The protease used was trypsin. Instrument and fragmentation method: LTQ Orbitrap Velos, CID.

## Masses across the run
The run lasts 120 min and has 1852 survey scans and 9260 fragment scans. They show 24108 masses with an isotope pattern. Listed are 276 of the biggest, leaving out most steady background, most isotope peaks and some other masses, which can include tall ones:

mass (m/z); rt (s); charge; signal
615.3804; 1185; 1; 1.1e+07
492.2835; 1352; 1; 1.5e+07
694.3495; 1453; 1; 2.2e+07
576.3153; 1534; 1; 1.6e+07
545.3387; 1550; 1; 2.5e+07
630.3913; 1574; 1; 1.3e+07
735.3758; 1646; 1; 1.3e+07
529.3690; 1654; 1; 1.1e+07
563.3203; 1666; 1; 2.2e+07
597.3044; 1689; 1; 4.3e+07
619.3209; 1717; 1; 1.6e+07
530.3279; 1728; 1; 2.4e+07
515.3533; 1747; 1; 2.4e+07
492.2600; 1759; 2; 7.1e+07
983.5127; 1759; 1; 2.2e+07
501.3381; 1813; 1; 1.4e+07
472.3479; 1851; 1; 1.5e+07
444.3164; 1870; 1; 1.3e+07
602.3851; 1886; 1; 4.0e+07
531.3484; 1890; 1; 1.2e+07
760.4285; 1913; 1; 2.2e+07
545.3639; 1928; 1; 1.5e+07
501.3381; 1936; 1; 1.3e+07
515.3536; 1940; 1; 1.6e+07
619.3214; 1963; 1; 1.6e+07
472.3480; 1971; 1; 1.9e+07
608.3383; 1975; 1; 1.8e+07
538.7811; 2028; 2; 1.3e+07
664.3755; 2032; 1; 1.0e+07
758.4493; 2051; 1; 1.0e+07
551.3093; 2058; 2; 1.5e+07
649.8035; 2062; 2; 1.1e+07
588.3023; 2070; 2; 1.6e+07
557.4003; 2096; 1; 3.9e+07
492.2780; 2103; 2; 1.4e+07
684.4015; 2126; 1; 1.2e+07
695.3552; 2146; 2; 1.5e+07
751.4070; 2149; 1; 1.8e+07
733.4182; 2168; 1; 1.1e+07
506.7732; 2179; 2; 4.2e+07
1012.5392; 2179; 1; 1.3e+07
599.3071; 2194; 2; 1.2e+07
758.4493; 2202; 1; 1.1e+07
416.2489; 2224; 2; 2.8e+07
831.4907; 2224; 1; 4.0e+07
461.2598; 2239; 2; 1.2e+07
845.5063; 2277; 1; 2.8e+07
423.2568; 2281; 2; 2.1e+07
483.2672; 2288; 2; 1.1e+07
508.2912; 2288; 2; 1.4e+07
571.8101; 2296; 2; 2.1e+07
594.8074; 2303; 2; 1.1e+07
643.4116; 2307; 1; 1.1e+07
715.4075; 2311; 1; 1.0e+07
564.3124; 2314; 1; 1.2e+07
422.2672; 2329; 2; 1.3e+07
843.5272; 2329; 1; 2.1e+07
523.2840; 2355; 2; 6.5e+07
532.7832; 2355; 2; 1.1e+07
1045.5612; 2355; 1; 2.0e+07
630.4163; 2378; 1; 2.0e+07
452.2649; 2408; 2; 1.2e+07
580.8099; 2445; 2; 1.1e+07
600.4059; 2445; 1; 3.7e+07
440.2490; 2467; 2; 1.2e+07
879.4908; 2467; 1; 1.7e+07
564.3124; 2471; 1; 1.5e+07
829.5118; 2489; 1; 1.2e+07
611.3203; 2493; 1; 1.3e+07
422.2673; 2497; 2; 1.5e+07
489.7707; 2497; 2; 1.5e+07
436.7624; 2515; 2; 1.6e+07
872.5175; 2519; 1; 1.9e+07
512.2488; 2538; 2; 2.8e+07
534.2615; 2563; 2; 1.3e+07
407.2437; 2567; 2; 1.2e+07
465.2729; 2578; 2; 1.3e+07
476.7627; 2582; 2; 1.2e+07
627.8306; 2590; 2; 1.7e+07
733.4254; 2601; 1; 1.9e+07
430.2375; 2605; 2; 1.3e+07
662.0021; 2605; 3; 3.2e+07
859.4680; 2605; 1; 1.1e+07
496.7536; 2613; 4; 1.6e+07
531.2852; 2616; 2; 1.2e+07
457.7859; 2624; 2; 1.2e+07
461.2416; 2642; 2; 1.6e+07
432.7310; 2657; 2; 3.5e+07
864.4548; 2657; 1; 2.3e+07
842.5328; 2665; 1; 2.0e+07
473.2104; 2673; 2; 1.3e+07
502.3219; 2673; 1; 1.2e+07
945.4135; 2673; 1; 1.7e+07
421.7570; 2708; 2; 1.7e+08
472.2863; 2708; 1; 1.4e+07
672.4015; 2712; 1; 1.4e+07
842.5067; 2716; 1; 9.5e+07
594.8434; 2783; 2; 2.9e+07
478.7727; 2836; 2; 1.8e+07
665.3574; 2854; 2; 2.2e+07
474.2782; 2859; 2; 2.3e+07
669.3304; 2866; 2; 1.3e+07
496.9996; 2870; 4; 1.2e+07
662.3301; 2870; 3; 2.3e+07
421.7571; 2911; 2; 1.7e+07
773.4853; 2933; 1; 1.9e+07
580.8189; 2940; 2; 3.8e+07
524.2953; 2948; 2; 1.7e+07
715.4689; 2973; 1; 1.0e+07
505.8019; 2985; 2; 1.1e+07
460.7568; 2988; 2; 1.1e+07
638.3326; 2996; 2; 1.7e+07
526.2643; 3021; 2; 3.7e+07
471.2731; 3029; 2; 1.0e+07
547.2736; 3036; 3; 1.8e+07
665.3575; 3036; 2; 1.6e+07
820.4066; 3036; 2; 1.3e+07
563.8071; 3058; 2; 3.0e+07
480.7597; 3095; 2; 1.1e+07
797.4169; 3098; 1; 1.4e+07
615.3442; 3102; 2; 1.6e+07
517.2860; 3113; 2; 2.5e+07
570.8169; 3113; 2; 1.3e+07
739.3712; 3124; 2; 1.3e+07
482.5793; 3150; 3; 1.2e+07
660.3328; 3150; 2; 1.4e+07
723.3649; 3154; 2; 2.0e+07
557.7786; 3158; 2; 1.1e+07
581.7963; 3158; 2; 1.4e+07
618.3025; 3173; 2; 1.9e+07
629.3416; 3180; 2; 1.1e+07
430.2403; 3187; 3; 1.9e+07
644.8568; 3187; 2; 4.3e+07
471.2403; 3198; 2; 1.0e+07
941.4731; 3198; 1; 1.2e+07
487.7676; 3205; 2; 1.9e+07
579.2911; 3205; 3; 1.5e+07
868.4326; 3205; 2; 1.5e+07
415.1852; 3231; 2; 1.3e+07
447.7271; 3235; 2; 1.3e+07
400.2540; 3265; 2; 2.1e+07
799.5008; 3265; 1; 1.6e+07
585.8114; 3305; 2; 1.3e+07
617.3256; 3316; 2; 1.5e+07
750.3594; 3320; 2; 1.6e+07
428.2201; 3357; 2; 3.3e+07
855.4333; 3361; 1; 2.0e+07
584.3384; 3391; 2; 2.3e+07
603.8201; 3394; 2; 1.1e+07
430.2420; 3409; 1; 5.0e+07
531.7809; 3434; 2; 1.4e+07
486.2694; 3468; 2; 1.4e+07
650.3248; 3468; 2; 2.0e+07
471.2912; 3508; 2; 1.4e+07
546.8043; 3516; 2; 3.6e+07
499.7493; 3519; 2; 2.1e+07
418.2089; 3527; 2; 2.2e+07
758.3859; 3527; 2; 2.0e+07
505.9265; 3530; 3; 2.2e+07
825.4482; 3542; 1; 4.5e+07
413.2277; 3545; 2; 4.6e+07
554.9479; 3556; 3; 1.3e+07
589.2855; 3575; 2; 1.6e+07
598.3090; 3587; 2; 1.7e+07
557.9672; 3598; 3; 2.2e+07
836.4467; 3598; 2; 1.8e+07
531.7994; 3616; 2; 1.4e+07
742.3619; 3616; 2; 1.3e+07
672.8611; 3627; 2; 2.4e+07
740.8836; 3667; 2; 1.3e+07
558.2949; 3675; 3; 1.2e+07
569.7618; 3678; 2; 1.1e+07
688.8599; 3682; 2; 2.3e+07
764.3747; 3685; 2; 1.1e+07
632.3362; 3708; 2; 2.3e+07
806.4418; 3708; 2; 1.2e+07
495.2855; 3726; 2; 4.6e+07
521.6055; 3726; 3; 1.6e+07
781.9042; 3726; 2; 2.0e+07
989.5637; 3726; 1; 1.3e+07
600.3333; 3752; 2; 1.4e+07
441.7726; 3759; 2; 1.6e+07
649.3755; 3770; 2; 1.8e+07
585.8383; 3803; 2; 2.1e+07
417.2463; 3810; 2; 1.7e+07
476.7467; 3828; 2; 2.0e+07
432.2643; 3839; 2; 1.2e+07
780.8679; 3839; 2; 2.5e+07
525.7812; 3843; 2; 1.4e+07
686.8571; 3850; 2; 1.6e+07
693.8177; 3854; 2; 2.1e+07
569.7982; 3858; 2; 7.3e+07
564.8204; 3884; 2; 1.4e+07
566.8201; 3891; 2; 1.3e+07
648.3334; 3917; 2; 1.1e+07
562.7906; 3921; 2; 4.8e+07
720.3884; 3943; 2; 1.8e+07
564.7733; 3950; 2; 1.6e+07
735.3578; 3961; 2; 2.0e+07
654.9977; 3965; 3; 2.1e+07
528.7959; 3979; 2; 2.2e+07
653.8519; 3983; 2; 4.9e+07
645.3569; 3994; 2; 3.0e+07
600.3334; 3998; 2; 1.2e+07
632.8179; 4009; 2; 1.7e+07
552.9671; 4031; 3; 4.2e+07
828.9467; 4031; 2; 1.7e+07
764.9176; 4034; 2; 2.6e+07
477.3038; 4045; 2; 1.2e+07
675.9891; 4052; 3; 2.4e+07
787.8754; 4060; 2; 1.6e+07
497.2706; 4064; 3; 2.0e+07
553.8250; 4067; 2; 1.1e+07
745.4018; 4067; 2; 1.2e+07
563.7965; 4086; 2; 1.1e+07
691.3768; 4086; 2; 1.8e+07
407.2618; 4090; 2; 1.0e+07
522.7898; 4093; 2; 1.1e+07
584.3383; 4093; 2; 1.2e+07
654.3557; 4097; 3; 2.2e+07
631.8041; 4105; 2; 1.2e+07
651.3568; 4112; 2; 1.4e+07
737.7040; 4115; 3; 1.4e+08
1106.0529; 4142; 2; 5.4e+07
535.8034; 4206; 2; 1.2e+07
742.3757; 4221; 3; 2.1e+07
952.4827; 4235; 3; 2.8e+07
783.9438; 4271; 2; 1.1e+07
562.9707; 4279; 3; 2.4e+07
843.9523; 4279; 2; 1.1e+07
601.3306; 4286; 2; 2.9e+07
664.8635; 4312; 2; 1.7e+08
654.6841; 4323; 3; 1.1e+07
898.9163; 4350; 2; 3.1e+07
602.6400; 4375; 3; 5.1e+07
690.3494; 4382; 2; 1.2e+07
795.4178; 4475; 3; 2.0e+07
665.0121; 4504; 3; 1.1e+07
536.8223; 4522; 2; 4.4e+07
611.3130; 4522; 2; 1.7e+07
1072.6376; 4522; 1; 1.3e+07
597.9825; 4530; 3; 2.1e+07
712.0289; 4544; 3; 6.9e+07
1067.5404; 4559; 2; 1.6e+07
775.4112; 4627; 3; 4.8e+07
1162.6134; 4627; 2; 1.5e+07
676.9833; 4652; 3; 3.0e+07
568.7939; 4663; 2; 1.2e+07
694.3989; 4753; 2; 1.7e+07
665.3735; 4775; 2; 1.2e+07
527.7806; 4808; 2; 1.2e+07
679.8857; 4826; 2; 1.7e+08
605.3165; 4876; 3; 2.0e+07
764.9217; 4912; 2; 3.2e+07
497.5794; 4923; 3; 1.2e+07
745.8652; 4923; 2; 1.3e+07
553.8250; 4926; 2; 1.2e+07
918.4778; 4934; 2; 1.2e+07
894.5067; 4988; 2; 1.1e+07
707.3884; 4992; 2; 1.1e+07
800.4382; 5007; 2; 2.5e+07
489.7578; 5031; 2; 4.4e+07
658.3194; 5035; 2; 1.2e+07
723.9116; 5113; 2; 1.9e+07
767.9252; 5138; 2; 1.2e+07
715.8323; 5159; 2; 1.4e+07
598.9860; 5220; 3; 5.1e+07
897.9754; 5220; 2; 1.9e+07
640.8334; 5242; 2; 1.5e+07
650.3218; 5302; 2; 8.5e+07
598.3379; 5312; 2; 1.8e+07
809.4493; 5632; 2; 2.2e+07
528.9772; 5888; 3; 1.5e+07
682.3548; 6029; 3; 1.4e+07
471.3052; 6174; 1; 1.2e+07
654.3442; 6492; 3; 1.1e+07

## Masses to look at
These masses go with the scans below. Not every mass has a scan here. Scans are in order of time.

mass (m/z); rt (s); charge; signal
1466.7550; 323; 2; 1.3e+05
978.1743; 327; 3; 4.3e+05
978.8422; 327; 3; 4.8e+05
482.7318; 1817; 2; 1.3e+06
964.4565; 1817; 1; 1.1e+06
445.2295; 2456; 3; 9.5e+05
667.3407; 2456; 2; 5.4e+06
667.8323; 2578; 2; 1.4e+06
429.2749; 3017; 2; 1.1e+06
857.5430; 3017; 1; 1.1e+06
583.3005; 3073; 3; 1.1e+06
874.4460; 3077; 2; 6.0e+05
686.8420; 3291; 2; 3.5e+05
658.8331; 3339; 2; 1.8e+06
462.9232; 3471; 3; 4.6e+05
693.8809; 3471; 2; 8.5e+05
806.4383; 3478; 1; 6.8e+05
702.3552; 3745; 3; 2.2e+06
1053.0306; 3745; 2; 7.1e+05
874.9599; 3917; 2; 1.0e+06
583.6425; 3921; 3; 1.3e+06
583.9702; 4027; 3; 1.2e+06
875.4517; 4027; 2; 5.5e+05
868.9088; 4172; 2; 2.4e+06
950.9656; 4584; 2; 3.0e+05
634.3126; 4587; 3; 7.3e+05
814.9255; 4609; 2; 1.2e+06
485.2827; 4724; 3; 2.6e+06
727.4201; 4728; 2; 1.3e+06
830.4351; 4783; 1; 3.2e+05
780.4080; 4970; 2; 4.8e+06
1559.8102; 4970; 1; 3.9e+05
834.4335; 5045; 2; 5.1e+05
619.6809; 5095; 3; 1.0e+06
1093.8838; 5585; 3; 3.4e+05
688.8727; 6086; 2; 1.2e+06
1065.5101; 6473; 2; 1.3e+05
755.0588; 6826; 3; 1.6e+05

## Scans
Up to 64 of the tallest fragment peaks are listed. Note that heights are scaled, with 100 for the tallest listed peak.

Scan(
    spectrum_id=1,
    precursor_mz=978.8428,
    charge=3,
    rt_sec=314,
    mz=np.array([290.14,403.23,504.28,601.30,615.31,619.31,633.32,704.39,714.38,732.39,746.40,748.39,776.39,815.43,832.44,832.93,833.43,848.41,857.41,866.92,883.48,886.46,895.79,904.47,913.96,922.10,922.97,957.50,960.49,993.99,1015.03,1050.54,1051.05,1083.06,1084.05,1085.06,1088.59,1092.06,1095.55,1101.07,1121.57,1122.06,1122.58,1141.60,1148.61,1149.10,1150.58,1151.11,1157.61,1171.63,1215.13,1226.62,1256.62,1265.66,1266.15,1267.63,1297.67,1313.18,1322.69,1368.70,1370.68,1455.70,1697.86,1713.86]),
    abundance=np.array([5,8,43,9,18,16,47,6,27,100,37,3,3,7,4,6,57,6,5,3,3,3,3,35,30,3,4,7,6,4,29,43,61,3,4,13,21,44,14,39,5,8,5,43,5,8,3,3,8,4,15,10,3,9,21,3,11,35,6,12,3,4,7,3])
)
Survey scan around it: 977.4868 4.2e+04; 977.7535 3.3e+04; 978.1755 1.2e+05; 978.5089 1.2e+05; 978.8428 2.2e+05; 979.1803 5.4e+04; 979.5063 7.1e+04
Fragment matches:
* 290.14 = y2
* 403.23 = y3
* 504.28 = y4
* 601.30 = b6-H2O
* 615.31 = y5-H2O
* 619.31 = b6
* 633.32 = y5
* 704.39 = a7
* 714.38 = b7-H2O
* 732.39 = b7
* 746.40 = y6
* 815.43 = y7-H2O
* 833.43 = y7
* 886.46 = y8-H2O
* 904.47 = y8
* 957.50 = y9-H2O
* 1088.59 = y10
* 1092.06 = y21-H2O++
* 1101.07 = y21++
* 1148.61 = y22-H2O++
* 1149.10 = y22-NH3++
* 1157.61 = y22++
Peptide candidates:
  TEGFALIPSGLDQVESSILAASLETIDR via the M+2 peak | highly likely

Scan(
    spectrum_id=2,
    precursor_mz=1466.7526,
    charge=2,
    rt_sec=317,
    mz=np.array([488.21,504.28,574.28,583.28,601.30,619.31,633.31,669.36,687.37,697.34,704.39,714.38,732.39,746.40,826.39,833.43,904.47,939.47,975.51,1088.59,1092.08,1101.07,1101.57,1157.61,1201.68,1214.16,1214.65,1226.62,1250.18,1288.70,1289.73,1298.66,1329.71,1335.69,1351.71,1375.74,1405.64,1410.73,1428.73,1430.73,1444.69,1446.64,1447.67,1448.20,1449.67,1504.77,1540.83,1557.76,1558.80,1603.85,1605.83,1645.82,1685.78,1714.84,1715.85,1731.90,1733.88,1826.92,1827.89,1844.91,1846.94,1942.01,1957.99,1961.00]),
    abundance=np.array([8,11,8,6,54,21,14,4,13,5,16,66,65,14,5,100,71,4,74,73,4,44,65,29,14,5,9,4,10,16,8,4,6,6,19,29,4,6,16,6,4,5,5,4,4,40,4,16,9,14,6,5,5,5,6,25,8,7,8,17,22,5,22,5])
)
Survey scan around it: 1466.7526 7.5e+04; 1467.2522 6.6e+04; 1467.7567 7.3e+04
Fragment matches:
* 488.21 = b5-H2O
* 504.28 = y4
* 601.30 = b6-H2O
* 619.31 = b6
* 633.31 = y5
* 704.39 = a7
* 714.38 = b7-H2O
* 732.39 = b7
* 746.40 = y6
* 833.43 = y7
* 904.47 = y8
* 975.51 = y9
* 1088.59 = y10
* 1101.07 = y21++
* 1101.57 = y21++ 13C
* 1157.61 = y22++
* 1201.68 = y11
* 1214.16 = y23++
* 1214.65 = y23++ 13C
* 1288.70 = y12
* 1351.71 = y26++
* 1375.74 = y13
* 1410.73 = b14-H2O
* 1428.73 = b14
* 1504.77 = y14
* 1557.76 = b15
* 1603.85 = y15
* 1731.90 = y16
* 1826.92 = b18-H2O
* 1827.89 = b18-NH3
* 1844.91 = b18
* 1846.94 = y17
* 1942.01 = y18-H2O
* 1957.99 = b19
Peptide candidates:
  TEGFALIPSGLDQVESSILAASLETIDR | almost certain

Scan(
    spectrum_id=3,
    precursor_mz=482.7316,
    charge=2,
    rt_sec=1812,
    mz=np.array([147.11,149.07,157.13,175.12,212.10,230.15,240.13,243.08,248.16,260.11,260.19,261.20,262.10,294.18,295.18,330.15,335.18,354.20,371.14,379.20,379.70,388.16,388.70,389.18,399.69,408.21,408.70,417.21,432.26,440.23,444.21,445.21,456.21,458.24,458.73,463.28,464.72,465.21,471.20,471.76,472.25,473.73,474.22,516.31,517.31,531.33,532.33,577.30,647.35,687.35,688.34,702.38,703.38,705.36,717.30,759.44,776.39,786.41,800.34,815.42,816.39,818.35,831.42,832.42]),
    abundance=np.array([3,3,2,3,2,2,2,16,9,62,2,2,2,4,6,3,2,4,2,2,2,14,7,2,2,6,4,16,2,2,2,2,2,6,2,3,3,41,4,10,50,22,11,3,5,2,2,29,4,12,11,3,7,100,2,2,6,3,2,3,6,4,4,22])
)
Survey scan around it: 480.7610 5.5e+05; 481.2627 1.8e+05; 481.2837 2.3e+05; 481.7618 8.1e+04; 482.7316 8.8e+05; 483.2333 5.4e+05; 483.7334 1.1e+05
Fragment matches:
* 147.11 = y1
* 230.15 = y2-H2O
* 243.08 = b2-NH3
* 248.16 = y2
* 260.11 = b2
* 330.15 = int(TPM)
* 371.14 = b3-NH3
* 379.20 = y3
* 388.16 = b3
* 408.21 = y7-H2O++
* 417.21 = y7++
* 458.24 = y4-H2O
* 471.20 = b4-H2O
* 473.73 = p-H2O++
* 474.22 = p-NH3++
* 577.30 = y5
* 687.35 = y6-H2O
* 705.36 = y6
* 717.30 = b6
* 800.34 = b7-H2O
* 816.39 = y7-NH3
* 818.35 = b7
Peptide candidates:
  MQQTPMTK | almost certain

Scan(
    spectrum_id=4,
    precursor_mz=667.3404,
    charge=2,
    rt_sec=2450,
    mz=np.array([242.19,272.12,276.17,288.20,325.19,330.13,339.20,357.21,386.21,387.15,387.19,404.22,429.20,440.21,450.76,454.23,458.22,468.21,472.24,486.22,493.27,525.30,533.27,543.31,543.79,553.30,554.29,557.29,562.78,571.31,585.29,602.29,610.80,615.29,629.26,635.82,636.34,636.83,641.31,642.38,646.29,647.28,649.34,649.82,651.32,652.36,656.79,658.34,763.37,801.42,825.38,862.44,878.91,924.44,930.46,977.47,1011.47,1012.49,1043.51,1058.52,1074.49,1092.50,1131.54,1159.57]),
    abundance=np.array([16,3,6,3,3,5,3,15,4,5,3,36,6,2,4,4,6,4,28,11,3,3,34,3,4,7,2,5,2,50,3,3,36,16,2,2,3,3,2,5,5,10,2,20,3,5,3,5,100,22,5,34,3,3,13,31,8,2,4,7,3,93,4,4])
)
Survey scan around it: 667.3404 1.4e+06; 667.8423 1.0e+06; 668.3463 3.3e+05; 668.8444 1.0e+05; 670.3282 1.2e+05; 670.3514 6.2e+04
Fragment matches:
* 242.19 = b2
* 276.17 = y2
* 330.13 = int(DDV)
* 339.20 = b3-H2O
* 357.21 = b3
* 386.21 = y3-H2O
* 404.22 = y3
* 429.20 = int(DDVV)
* 454.23 = b4-H2O
* 458.22 = int(KDDV)
* 472.24 = b4
* 533.27 = y4
* 543.31 = a5
* 553.30 = b5-H2O
* 571.31 = b5
* 602.29 = y10-NH3++
* 610.80 = y10++
* 646.29 = y5-H2O
* 647.28 = y5-NH3
* 652.36 = b6-H2O
* 658.34 = p-H2O++
* 763.37 = y6
* 801.42 = b7
* 862.44 = y7
* 930.46 = b8
* 977.47 = y8
* 1058.52 = b9
* 1074.49 = y9-H2O
* 1092.50 = y9
* 1159.57 = b10
Peptide candidates:
  LKDDVVMEQTR | almost certain

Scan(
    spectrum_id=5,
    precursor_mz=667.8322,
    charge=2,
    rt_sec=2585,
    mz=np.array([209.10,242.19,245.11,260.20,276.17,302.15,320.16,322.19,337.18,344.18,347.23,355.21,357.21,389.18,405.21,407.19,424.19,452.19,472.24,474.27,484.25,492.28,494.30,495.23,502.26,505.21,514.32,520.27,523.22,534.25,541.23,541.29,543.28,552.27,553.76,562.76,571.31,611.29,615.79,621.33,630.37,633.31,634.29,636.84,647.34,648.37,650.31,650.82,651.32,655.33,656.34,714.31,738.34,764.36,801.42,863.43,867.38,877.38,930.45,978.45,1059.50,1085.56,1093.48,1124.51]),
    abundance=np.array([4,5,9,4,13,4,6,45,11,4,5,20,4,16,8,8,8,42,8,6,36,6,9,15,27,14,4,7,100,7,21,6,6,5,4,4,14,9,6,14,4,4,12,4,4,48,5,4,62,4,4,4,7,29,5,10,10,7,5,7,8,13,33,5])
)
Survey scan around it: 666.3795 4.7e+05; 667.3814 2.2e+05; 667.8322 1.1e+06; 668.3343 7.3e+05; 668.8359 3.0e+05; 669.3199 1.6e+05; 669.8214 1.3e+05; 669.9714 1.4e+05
Compared with scan 4, this peptide measures about 0.98 Da heavier. Shared peaks include that scan's b2, b3, b4, b5, b7, b8 and y2. Moved by the same mass: that scan's b9 to 1059.50, y3 to 405.21, y4 to 534.25, y6 to 764.36, y7 to 863.43.
Fragment matches:
* 242.19 = b2
* 276.17 = y2
* 357.21 = b3
* 405.21 = y3
* 472.24 = b4
* 534.25 = y4
* 571.31 = b5
* 611.29 = y10++
* 764.36 = y6
* 801.42 = b7
* 863.43 = y7
* 930.45 = b8
* 978.45 = y8
* 1059.50 = b9
* 1093.48 = y9
Peptide candidates:
  LKDDVVMEQ(deam)TR | almost certain

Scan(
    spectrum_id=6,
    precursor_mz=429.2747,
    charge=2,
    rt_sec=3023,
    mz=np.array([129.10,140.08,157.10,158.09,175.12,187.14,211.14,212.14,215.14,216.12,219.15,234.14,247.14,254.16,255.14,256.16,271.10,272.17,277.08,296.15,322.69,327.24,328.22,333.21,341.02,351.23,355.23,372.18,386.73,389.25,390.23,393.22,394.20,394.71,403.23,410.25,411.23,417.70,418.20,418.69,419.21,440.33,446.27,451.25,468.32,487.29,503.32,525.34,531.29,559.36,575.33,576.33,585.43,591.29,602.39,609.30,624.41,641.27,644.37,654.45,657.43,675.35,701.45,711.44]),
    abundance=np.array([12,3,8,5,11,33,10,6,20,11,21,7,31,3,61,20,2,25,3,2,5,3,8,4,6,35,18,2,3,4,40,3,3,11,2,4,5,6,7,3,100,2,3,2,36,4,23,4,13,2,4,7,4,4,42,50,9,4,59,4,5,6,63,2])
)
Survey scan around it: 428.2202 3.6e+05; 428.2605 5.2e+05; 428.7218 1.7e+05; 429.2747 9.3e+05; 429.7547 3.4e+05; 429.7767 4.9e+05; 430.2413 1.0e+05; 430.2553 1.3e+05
Fragment matches:
* 129.10 = a2
* 157.10 = b2
* 234.14 = y2
* 256.16 = b3
* 327.24 = a4
* 333.21 = y3
* 351.23 = y7++
* 355.23 = b4
* 390.23 = y4
* 468.32 = b5
* 503.32 = y5
* 525.34 = b6
* 602.39 = y6
* 624.41 = b7
* 701.45 = y7
* 711.44 = b8
Peptide candidates:
  GVVVLGVSK | almost certain

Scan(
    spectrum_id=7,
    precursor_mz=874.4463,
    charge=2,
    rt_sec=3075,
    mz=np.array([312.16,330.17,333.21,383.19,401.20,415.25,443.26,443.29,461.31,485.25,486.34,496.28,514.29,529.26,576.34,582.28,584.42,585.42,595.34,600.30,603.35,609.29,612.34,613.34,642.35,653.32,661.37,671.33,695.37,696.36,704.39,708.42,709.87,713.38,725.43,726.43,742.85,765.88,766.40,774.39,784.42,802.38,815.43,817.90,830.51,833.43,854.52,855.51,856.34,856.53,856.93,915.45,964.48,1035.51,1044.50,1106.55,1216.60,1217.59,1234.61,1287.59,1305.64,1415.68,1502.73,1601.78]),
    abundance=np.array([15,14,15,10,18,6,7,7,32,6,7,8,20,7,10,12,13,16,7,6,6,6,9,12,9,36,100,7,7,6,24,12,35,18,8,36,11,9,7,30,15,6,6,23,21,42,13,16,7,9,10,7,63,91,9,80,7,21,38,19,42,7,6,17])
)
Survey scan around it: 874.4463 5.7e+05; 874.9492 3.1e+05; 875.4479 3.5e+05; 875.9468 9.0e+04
Fragment matches:
* 312.16 = b3-H2O
* 330.17 = b3
* 333.21 = y3
* 401.20 = int(SEIA)
* 461.31 = y4
* 496.28 = b5-H2O
* 576.34 = y5
* 609.29 = y11-NH3++
* 642.35 = b6
* 653.32 = y12++
* 695.37 = b7-H2O
* 704.39 = y6
* 709.87 = y13++
* 713.38 = b7
* 742.85 = b14-H2O++
* 765.88 = y14-NH3++
* 766.40 = b8-H2O
* 774.39 = y14++
* 784.42 = b8
* 815.43 = y7-H2O
* 817.90 = y15++
* 833.43 = y7
* 915.45 = b9
* 964.48 = y8
* 1035.51 = y9
* 1044.50 = b10
* 1106.55 = y10
* 1216.60 = y11-H2O
* 1217.59 = y11-NH3
* 1234.61 = y11
* 1287.59 = b12
* 1305.64 = y12
* 1415.68 = b13
* 1601.78 = b15
Peptide candidates:
  ISEIAQAAMEQDKSVK | almost certain

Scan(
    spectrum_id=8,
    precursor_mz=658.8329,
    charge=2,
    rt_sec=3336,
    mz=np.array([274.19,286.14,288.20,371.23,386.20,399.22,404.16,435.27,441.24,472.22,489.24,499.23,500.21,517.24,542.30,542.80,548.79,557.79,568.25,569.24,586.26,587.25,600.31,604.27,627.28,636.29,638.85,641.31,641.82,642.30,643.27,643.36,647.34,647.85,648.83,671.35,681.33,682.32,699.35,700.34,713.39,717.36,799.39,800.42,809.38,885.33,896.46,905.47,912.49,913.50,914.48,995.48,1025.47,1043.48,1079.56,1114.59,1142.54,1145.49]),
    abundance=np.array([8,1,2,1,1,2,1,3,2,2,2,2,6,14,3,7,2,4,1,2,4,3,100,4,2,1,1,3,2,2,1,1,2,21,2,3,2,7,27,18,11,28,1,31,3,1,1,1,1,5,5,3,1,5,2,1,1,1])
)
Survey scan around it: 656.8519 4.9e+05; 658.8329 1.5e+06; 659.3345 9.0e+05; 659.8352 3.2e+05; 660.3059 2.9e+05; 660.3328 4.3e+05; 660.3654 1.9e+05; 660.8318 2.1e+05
Fragment matches:
* 274.19 = y2
* 386.20 = int(ASNL)
* 404.16 = b4
* 489.24 = a5
* 499.23 = b5-H2O
* 500.21 = b5-NH3
* 517.24 = b5
* 548.79 = y10-H2O++
* 557.79 = y10++
* 586.26 = b6-H2O
* 587.25 = b6-NH3
* 600.31 = y5
* 604.27 = b6
* 699.35 = b7-H2O
* 713.39 = y6
* 717.36 = b7
* 800.42 = y7
* 1025.47 = b10-H2O
* 1043.48 = b10
* 1114.59 = y10
* 1142.54 = b11
Peptide candidates:
  MASNLSIPNDVR | almost certain

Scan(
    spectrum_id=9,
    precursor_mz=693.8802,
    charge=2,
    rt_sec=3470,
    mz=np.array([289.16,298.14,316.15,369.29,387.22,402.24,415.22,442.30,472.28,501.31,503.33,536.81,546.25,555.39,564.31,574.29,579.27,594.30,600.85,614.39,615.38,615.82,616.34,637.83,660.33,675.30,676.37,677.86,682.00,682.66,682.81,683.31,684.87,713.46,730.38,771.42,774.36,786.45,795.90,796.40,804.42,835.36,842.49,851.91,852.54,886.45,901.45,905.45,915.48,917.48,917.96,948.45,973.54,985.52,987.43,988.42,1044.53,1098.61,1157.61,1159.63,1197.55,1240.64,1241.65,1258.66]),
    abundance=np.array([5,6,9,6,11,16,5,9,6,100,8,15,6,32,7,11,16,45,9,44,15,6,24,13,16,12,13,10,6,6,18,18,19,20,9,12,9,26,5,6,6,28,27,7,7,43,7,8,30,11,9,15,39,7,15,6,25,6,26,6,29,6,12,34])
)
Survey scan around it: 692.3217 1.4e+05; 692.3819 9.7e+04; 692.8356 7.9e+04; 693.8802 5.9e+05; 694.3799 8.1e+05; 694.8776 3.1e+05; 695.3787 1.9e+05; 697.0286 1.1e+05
Fragment matches:
* 289.16 = y2
* 402.24 = y3
* 472.28 = b4
* 501.31 = y4
* 616.34 = y5
* 684.87 = p-H2O++
* 771.42 = b7
* 786.45 = y7
* 886.45 = b8
* 915.48 = y8
* 985.52 = b9
* 1044.53 = y9
* 1098.61 = b10
* 1157.61 = y10
* 1240.64 = y11-H2O
* 1258.66 = y11
Peptide candidates:
  KTIEEVADVINR | almost certain

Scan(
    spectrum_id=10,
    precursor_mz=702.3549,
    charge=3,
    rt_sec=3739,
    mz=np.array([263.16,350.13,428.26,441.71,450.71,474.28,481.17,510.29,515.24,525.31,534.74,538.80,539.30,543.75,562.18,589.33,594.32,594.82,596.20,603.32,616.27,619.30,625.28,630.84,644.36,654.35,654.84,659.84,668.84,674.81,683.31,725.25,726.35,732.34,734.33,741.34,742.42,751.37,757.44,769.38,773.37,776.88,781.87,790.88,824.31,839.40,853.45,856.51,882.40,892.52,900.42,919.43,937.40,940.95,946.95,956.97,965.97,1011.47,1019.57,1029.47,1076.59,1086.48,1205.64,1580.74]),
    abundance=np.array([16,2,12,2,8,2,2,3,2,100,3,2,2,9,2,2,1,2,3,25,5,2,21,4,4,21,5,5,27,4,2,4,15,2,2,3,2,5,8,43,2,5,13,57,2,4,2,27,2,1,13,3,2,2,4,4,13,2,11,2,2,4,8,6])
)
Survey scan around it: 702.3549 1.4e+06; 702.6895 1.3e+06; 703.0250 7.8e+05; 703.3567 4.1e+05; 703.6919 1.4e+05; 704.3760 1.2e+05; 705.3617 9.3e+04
Fragment matches:
* 263.16 = y5++
* 350.13 = int(YGQ(deam))
* 428.26 = y4
* 441.71 = y8-H2O++
* 450.71 = y8++
* 481.17 = int(YGQ(deam)M)
* 510.29 = b9++
* 515.24 = y9++
* 525.31 = y5
* 534.74 = y10-H2O++
* 538.80 = b10++
* 539.30 = b10++ 13C
* 543.75 = y10++
* 594.32 = b11-H2O++
* 594.82 = b11-H2O++ 13C
* 603.32 = b11++
* 616.27 = y11-H2O++
* 625.28 = y11++
* 644.36 = b6
* 654.35 = y6
* 659.84 = b12-H2O++
* 668.84 = b12++
* 674.81 = y12++
* 726.35 = b13++
* 751.37 = y7-H2O
* 757.44 = b7
* 769.38 = y7
* 781.87 = b14-H2O++
* 790.88 = b14++
* 839.40 = b15++
* 856.51 = b8
* 882.40 = y8-H2O
* 900.42 = y8
* 946.95 = y17++
* 956.97 = b18-H2O++
* 965.97 = b18++
* 1019.57 = b9
* 1076.59 = b10
* 1086.48 = y10
* 1205.64 = b11
* 1580.74 = b14
Peptide candidates:
  VIDKTSLVYGQ(deam)MN(deam)EPPGVR | almost certain

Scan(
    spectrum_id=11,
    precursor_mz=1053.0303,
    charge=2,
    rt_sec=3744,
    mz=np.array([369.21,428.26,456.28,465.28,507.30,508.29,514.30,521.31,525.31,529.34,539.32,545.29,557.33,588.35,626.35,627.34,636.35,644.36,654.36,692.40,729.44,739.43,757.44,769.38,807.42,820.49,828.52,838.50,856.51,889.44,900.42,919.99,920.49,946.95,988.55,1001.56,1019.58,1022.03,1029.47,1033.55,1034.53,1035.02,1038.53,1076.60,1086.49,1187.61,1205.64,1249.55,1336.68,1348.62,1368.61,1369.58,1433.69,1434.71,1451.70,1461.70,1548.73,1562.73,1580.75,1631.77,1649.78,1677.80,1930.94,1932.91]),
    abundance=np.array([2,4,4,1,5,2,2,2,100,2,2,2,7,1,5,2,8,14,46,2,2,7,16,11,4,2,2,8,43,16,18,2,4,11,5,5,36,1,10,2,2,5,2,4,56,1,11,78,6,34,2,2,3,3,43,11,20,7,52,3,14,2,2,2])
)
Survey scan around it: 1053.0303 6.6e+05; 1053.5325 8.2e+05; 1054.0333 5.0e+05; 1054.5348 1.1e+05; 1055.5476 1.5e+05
Same neutral mass as scan 10, in a different charge state and at about the same time. Recurring here: scan 10's b14, y4, y5, y6, y7, y8, y10 and y17++.
Fragment matches:
* 428.26 = y4
* 456.28 = b4
* 508.29 = y5-NH3
* 525.31 = y5
* 529.34 = a5
* 539.32 = b5-H2O
* 557.33 = b5
* 626.35 = b6-H2O
* 636.35 = y6-H2O
* 644.36 = b6
* 654.36 = y6
* 739.43 = b7-H2O
* 757.44 = b7
* 769.38 = y7
* 828.52 = a8
* 838.50 = b8-H2O
* 856.51 = b8
* 889.44 = y16++
* 900.42 = y8
* 946.95 = y17++
* 1001.56 = b9-H2O
* 1019.58 = b9
* 1029.47 = y9
* 1076.60 = b10
* 1086.49 = y10
* 1205.64 = b11
* 1249.55 = y11
* 1336.68 = b12
* 1348.62 = y12
* 1433.69 = b13-H2O
* 1451.70 = b13
* 1461.70 = y13
* 1548.73 = y14
* 1562.73 = b14-H2O
* 1580.75 = b14
* 1631.77 = y15-H2O
* 1649.78 = y15
* 1677.80 = b15
* 1930.94 = b18
Peptide candidates:
  VIDKTSLVYGQ(deam)MN(deam)EPPGVR | almost certain

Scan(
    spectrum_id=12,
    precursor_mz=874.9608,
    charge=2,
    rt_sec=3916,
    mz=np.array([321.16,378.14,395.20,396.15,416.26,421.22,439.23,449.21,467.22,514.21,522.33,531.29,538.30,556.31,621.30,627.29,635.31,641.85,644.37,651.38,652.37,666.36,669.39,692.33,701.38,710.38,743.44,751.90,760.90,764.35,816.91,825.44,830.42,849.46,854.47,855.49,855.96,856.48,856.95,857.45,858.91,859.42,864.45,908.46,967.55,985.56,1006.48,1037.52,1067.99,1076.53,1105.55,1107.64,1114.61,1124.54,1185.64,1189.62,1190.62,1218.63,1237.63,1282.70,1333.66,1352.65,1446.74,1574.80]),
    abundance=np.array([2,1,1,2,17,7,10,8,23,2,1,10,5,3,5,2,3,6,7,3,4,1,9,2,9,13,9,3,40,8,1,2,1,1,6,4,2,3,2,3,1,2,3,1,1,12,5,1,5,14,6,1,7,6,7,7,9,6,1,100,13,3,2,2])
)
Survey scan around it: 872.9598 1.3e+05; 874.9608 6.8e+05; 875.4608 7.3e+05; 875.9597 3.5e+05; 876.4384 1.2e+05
Fragment matches:
* 416.26 = y3
* 439.23 = b8++
* 449.21 = b4-H2O
* 467.22 = b4
* 531.29 = y4
* 635.31 = b6
* 641.85 = y11++
* 644.37 = y5
* 701.38 = y12-H2O++
* 710.38 = y12++
* 743.44 = y6
* 751.90 = y13-H2O++
* 760.90 = y13++
* 764.35 = b7
* 816.91 = y14-NH3++
* 854.47 = y7-H2O
* 967.55 = y8-H2O
* 985.56 = y8
* 1006.48 = b9
* 1105.55 = b10
* 1114.61 = y9
* 1185.64 = y10
* 1218.63 = b11
* 1282.70 = y11
* 1333.66 = b12
* 1446.74 = b13
* 1574.80 = b14
Peptide candidates:
  VETHPAELEVLDIQR | almost certain

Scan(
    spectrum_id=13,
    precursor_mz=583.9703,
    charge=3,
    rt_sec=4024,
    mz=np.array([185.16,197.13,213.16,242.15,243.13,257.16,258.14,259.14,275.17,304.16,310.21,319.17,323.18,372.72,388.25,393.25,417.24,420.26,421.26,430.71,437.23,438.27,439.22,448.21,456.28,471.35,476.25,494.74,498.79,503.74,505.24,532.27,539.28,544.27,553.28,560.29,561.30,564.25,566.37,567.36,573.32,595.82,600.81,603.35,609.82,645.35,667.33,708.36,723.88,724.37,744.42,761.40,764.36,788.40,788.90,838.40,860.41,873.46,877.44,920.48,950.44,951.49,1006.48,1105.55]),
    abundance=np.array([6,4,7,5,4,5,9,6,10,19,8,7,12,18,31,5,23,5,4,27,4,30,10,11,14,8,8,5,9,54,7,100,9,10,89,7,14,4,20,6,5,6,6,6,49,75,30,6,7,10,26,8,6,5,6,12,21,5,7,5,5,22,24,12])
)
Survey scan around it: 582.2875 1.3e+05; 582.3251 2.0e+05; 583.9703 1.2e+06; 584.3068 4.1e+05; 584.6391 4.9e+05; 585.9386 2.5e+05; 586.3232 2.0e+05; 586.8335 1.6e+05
Compared with scan 12, this peptide measures about 0.98 Da heavier. Recurring here: scan 12's b7, b8++, b9 and b10. Moved by the same mass, divided by the ion's charge: that scan's y3 to 417.24, y4 to 532.27, y5 to 645.35, y6 to 744.42, y13++ to 761.40.
Fragment matches:
* 185.16 = int(VL-CO)
* 213.16 = int(VL)
* 243.13 = int(EL)
* 304.16 = y2
* 323.18 = y5++
* 372.72 = y6++
* 417.24 = y3
* 437.23 = y7++
* 439.22 = b8++
* 494.74 = b9-H2O++
* 503.74 = b9++
* 532.27 = y4
* 544.27 = b10-H2O++
* 553.28 = b10++
* 600.81 = b11-H2O++
* 609.82 = b11++
* 645.35 = y5
* 667.33 = b12++
* 723.88 = b13++
* 744.42 = y6
* 761.40 = y13++
* 764.36 = b7
* 788.40 = b14++
* 788.90 = b14++ 13C
* 873.46 = y7
* 877.44 = b8
* 1006.48 = b9
* 1105.55 = b10
Peptide candidates:
  VETHPAELEVLDIQ(deam)R | almost certain

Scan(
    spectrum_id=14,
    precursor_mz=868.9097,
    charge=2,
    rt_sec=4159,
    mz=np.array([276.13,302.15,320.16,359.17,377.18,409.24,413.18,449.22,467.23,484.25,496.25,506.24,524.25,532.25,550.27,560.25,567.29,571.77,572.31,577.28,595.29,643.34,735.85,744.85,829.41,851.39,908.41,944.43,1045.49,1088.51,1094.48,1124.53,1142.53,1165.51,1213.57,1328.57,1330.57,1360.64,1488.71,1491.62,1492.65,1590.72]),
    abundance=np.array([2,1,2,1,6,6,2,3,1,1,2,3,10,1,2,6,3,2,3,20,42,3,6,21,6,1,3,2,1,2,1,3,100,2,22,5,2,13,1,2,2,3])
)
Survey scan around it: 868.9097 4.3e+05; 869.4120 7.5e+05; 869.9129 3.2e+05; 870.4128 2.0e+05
Fragment matches:
* 276.13 = int(FQ)
* 359.17 = b3-H2O
* 377.18 = b3
* 409.24 = y3
* 496.25 = a4
* 506.24 = b4-H2O
* 524.25 = b4
* 567.29 = a5
* 571.77 = y10++
* 572.31 = y4
* 577.28 = b5-H2O
* 595.29 = b5
* 643.34 = y5
* 735.85 = y13-H2O++
* 744.85 = y13++
* 829.41 = y7
* 908.41 = b8
* 944.43 = y8
* 1045.49 = y9
* 1094.48 = b10
* 1124.53 = y10-H2O
* 1142.53 = y10
* 1165.51 = b11
* 1213.57 = y11
* 1328.57 = b12
* 1360.64 = y12
* 1488.71 = y13
* 1590.72 = b14
Peptide candidates:
  TFQFAPTDGEAYYVK | almost certain

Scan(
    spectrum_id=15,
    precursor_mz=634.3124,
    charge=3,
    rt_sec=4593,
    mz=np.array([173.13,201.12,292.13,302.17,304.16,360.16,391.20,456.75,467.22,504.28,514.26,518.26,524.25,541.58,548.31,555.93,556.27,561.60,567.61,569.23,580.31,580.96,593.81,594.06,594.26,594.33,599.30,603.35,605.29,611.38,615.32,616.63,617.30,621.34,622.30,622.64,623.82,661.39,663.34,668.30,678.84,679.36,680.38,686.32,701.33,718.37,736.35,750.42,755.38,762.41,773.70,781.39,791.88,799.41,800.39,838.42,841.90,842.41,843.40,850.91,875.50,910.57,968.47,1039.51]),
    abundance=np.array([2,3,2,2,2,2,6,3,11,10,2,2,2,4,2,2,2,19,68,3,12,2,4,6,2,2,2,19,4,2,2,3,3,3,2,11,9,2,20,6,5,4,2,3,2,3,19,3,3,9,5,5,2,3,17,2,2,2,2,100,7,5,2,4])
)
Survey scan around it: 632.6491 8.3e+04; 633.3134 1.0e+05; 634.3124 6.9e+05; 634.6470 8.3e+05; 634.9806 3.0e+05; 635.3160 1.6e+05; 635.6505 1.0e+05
Fragment matches:
* 173.13 = a2
* 201.12 = b2
* 302.17 = b3
* 391.20 = y6-H2O++
* 456.75 = y7++
* 504.28 = int(DLFK)
* 514.26 = y8++
* 524.25 = y4
* 567.61 = y14+++
* 621.34 = y10++
* 678.84 = y11++
* 736.35 = y12++
* 781.39 = y6-H2O
* 791.88 = y13-NH3++
* 799.41 = y6
* 800.39 = y13++
* 841.90 = y14-H2O++
* 842.41 = y14-NH3++
* 850.91 = y14++
Peptide candidates:
  SITQDDTLDLFKEYGR | almost certain

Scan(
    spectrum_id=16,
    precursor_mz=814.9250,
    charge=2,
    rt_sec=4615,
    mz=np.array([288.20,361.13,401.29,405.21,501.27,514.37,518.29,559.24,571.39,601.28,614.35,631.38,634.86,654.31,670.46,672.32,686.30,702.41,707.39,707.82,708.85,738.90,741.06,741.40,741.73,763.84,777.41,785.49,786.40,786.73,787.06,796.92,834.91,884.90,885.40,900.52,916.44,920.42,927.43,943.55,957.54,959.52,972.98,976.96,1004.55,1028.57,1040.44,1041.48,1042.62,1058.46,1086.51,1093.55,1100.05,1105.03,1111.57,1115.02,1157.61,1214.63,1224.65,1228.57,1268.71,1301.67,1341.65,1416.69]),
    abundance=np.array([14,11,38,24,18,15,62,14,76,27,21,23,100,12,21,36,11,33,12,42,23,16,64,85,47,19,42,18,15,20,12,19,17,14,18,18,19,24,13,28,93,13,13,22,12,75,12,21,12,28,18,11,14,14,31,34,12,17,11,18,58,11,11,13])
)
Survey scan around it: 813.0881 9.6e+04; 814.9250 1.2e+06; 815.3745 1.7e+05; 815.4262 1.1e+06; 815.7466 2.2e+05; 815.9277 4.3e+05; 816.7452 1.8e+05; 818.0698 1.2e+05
Fragment matches:
* 361.13 = b4
* 405.21 = y3
* 501.27 = y4-NH3
* 518.29 = y4
* 614.35 = y5-NH3
* 631.38 = y5
* 634.86 = y11++
* 686.30 = b7
* 702.41 = y6
* 927.43 = b9
* 943.55 = y8
* 1042.62 = y9
* 1093.55 = b11-H2O
* 1111.57 = b11
* 1224.65 = b12
* 1268.71 = y11
Peptide candidates:
  DTGSPEVQIAILTER | almost certain

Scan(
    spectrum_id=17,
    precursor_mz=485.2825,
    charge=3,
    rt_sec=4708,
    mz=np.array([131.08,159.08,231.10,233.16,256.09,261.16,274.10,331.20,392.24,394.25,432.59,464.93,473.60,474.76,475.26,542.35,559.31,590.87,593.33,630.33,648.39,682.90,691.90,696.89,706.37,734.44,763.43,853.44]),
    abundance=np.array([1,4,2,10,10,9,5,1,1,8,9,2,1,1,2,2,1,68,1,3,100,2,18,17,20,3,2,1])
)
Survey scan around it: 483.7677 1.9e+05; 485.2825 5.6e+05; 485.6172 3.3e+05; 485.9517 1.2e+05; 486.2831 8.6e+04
Fragment matches:
* 131.08 = a2
* 159.08 = b2
* 256.09 = b3-H2O
* 274.10 = b3
* 394.25 = y11+++
* 432.59 = y12+++
* 542.35 = y10++
* 590.87 = y11++
* 648.39 = y12++
* 682.90 = y13-H2O++
* 691.90 = y13++
Peptide candidates:
  ASDPAVVAVLDKLR | highly likely

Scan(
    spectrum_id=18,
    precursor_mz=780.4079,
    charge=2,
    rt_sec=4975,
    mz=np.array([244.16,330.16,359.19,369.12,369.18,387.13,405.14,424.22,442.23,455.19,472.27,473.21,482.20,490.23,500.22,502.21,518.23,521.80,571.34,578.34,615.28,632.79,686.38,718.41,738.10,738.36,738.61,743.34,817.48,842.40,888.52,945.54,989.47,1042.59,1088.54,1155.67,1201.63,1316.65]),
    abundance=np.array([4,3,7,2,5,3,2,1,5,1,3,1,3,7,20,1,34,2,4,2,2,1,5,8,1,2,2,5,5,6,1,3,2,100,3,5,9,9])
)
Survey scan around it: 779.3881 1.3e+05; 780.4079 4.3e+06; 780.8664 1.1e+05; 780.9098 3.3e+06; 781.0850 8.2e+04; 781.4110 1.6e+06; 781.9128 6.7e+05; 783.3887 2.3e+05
Fragment matches:
* 244.16 = y2
* 330.16 = int(SQ(deam)L)
* 359.19 = y3
* 387.13 = b4-H2O
* 405.14 = b4
* 472.27 = y4
* 490.23 = a5
* 500.22 = b5-H2O
* 518.23 = b5
* 521.80 = y10++
* 571.34 = y5
* 578.34 = y11++
* 615.28 = b6
* 686.38 = y13++
* 718.41 = y6
* 743.34 = b8
* 817.48 = y7
* 842.40 = b9
* 888.52 = y8
* 945.54 = y9
* 989.47 = b10
* 1042.59 = y10
* 1088.54 = b11
* 1155.67 = y11
* 1201.63 = b12
* 1316.65 = b13
Peptide candidates:
  GMSQ(deam)LPGAVFVIDPK | highly likely

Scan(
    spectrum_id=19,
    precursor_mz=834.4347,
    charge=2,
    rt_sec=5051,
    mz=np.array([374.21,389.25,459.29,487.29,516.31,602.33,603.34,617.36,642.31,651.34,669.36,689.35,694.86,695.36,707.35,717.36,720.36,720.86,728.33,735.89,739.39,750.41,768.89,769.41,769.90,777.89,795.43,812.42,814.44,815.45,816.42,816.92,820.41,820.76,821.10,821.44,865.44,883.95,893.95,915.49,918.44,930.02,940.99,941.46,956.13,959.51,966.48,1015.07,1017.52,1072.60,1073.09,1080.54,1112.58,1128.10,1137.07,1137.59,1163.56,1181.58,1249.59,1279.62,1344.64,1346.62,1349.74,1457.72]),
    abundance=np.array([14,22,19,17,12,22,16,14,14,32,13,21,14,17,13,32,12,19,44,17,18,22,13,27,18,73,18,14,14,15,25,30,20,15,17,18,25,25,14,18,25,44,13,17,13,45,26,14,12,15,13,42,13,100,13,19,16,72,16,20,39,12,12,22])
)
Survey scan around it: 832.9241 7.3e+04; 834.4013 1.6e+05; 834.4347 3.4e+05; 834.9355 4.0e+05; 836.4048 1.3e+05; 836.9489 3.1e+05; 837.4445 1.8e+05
Fragment matches:
* 374.21 = int(PLY)
* 389.25 = y3
* 459.29 = a4
* 487.29 = b4
* 651.34 = y5
* 720.36 = y12-H2O++
* 720.86 = y12-H2O++ 13C
* 750.41 = y6
* 768.89 = y13-H2O++
* 777.89 = y13++
* 865.44 = y7
* 918.44 = b8
* 966.48 = y8
* 1017.52 = b9
* 1080.54 = y9
* 1163.56 = y10-H2O
* 1181.58 = y10
* 1279.62 = b11
* 1344.64 = y11
* 1457.72 = y12
Peptide candidates:
  LPLYTNTDVFDTLR | almost certain

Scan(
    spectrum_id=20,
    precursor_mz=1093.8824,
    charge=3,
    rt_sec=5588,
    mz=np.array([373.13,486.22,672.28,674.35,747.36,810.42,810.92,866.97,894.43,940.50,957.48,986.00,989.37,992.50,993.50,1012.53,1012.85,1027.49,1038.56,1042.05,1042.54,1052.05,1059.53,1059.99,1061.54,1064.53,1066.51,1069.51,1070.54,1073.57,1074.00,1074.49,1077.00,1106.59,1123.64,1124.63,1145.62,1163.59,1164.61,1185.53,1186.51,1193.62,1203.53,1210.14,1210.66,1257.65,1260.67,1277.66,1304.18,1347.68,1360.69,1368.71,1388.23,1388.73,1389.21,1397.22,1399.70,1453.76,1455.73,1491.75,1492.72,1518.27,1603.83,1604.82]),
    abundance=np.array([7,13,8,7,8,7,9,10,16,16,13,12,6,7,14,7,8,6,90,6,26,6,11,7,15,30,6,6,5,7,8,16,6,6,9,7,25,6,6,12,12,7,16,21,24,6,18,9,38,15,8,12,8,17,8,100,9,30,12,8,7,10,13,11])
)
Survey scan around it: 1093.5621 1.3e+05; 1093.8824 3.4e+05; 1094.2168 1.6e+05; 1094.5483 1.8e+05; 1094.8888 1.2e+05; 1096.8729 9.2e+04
Fragment matches:
* 373.13 = b3
* 486.22 = b4
* 672.28 = b6
* 674.35 = y12++
* 747.36 = y6
* 810.42 = y15++
* 866.97 = y16++
* 894.43 = y7
* 940.50 = y17++
* 957.48 = b18-H2O++
* 993.50 = y8
* 1038.56 = y19++
* 1106.59 = y9
* 1145.62 = y21++
* 1185.53 = b11-H2O
* 1186.51 = b11-NH3
* 1193.62 = y10
* 1203.53 = b11
* 1210.14 = y22++
* 1257.65 = b24-H2O++
* 1260.67 = y23++
* 1304.18 = y24++
* 1347.68 = y12
* 1368.71 = y25++
* 1388.23 = y26-H2O++
* 1388.73 = y26-H2O++ 13C
* 1397.22 = y26++
* 1453.76 = y27++
* 1491.75 = y14
* 1518.27 = y28++
Peptide candidates:
  NEEIGESTETLPVFLKGSPGSLVFNTDQ(deam)IR via the M+1 peak | highly likely

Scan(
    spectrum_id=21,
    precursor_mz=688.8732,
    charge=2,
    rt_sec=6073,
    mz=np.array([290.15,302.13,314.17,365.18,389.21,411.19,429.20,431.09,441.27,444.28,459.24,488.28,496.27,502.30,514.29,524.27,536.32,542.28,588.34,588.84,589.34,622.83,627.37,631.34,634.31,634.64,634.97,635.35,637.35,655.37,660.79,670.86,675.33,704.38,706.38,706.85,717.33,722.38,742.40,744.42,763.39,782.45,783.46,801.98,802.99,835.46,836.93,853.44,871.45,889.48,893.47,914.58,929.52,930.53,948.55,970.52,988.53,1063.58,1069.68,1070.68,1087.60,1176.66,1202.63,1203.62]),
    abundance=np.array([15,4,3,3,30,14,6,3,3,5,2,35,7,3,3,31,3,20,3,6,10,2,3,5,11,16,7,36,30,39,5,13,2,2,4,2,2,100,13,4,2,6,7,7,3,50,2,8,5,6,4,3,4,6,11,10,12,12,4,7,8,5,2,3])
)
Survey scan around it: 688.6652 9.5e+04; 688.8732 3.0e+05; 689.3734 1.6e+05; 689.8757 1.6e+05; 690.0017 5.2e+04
Fragment matches:
* 290.15 = y2
* 314.17 = b3
* 389.21 = y3
* 411.19 = b4-H2O
* 429.20 = b4
* 488.28 = y4
* 514.29 = a5
* 524.27 = b5-H2O
* 542.28 = b5
* 588.84 = y10++
* 627.37 = a6
* 635.35 = y5
* 637.35 = b6-H2O
* 655.37 = b6
* 704.38 = y6-H2O
* 722.38 = y6
* 742.40 = b7
* 835.46 = y7
* 871.45 = b8-H2O
* 948.55 = y8
* 970.52 = b9-H2O
* 988.53 = b9
* 1063.58 = y9
* 1087.60 = b10
* 1176.66 = y10
* 1202.63 = b11
Peptide candidates:
  EALDLLSFVVDR | almost certain

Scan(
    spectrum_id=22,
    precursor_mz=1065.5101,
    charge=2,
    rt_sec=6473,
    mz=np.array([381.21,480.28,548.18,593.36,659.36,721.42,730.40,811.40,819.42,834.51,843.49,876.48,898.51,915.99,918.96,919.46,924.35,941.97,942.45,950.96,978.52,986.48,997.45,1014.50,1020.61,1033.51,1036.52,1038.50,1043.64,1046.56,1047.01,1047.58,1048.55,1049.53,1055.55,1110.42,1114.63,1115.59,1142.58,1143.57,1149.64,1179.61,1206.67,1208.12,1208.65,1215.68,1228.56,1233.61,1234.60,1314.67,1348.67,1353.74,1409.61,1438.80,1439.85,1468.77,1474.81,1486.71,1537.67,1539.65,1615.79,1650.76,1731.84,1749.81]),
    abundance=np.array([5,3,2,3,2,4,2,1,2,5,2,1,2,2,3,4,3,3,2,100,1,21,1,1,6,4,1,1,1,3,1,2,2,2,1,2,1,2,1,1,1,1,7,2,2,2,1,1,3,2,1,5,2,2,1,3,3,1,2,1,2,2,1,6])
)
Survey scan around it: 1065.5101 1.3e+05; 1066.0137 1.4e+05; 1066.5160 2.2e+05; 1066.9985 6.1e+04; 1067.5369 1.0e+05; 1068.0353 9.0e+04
Fragment matches:
* 381.21 = y3
* 480.28 = y4
* 548.18 = int(PGMM(ox)D)
* 593.36 = y5
* 721.42 = y6
* 834.51 = y7
* 918.96 = y17-CH4SO++
* 919.46 = y17-CH4SO++ 13C
* 924.35 = b9
* 941.97 = y17-H2O++
* 942.45 = y17-NH3++
* 950.96 = y17++
* 986.48 = y18++
* 1020.61 = y9
* 1033.51 = p-CH4SO++
* 1110.42 = b11
* 1149.64 = y10
* 1206.67 = y11
* 1353.74 = y12
* 1409.61 = b14
* 1468.77 = y13
* 1537.67 = b15
* 1615.79 = y14
* 1650.76 = b16
* 1749.81 = b17
Peptide candidates:
  SAAPGMM(ox)DFGESVLQLVSFK | highly likely
  SAAPGM(ox)MDFGESVLQLVSFK | less likely
Same sequence; the site is what is uncertain.

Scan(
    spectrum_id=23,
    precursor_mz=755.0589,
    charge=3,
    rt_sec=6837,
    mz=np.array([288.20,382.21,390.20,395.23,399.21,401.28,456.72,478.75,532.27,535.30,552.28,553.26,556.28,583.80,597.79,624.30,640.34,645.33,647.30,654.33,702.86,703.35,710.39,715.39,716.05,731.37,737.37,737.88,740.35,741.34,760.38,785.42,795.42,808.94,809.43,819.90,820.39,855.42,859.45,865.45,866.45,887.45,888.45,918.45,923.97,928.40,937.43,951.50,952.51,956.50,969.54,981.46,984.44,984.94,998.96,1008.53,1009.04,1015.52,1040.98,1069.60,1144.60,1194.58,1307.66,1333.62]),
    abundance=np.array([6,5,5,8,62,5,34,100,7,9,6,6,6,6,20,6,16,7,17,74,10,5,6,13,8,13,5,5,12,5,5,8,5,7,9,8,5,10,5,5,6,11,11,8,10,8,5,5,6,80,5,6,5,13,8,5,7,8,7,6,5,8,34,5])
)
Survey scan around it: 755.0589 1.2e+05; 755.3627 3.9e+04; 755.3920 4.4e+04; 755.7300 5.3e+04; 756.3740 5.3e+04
Fragment matches:
* 478.75 = y8++
* 532.27 = y4
* 535.30 = y9++
* 597.79 = b10++
* 645.33 = b11-H2O++
* 647.30 = y5
* 654.33 = b11++
* 702.86 = b12++
* 760.38 = y6
* 808.94 = b14++
* 859.45 = y7
* 866.45 = b15++
* 923.97 = b16++
* 956.50 = y8
* 1069.60 = y9
* 1194.58 = b10
* 1307.66 = b11
Peptide candidates:
  YAN(deam)EALLRDFLPVLDN(deam)LER | more likely than not

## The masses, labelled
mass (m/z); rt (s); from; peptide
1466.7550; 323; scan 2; TEGFALIPSGLDQVESSILAASLETIDR
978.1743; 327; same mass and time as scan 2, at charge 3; TEGFALIPSGLDQVESSILAASLETIDR
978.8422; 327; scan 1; TEGFALIPSGLDQVESSILAASLETIDR via the M+2 peak
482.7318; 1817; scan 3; MQQTPMTK
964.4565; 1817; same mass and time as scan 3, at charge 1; MQQTPMTK
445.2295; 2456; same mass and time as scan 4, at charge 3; LKDDVVMEQTR
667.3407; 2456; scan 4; LKDDVVMEQTR
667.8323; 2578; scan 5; LKDDVVMEQ(deam)TR
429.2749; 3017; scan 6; GVVVLGVSK
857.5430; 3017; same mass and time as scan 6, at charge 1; GVVVLGVSK
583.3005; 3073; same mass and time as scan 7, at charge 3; ISEIAQAAMEQDKSVK
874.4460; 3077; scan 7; ISEIAQAAMEQDKSVK
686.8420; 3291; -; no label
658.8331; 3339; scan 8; MASNLSIPNDVR
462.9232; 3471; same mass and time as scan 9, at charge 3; KTIEEVADVINR
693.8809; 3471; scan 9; KTIEEVADVINR
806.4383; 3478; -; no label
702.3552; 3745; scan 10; VIDKTSLVYGQ(deam)MN(deam)EPPGVR
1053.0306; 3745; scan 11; VIDKTSLVYGQ(deam)MN(deam)EPPGVR
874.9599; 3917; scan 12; VETHPAELEVLDIQR
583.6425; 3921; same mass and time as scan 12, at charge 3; VETHPAELEVLDIQR
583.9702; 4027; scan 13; VETHPAELEVLDIQ(deam)R
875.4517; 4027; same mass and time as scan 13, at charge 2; VETHPAELEVLDIQ(deam)R
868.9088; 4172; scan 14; TFQFAPTDGEAYYVK
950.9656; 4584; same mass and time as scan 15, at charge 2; SITQDDTLDLFKEYGR
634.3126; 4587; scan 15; SITQDDTLDLFKEYGR
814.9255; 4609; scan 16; DTGSPEVQIAILTER
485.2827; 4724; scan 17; ASDPAVVAVLDKLR
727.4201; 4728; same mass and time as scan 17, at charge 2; ASDPAVVAVLDKLR
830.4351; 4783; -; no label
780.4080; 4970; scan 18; GMSQ(deam)LPGAVFVIDPK
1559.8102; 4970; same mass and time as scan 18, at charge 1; GMSQ(deam)LPGAVFVIDPK
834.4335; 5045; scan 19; LPLYTNTDVFDTLR
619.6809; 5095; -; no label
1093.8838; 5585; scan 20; NEEIGESTETLPVFLKGSPGSLVFNTDQ(deam)IR via the M+1 peak
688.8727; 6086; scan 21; EALDLLSFVVDR
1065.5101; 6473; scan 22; SAAPGMM(ox)DFGESVLQLVSFK (site uncertain)
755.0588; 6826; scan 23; YAN(deam)EALLRDFLPVLDN(deam)LER (uncertain)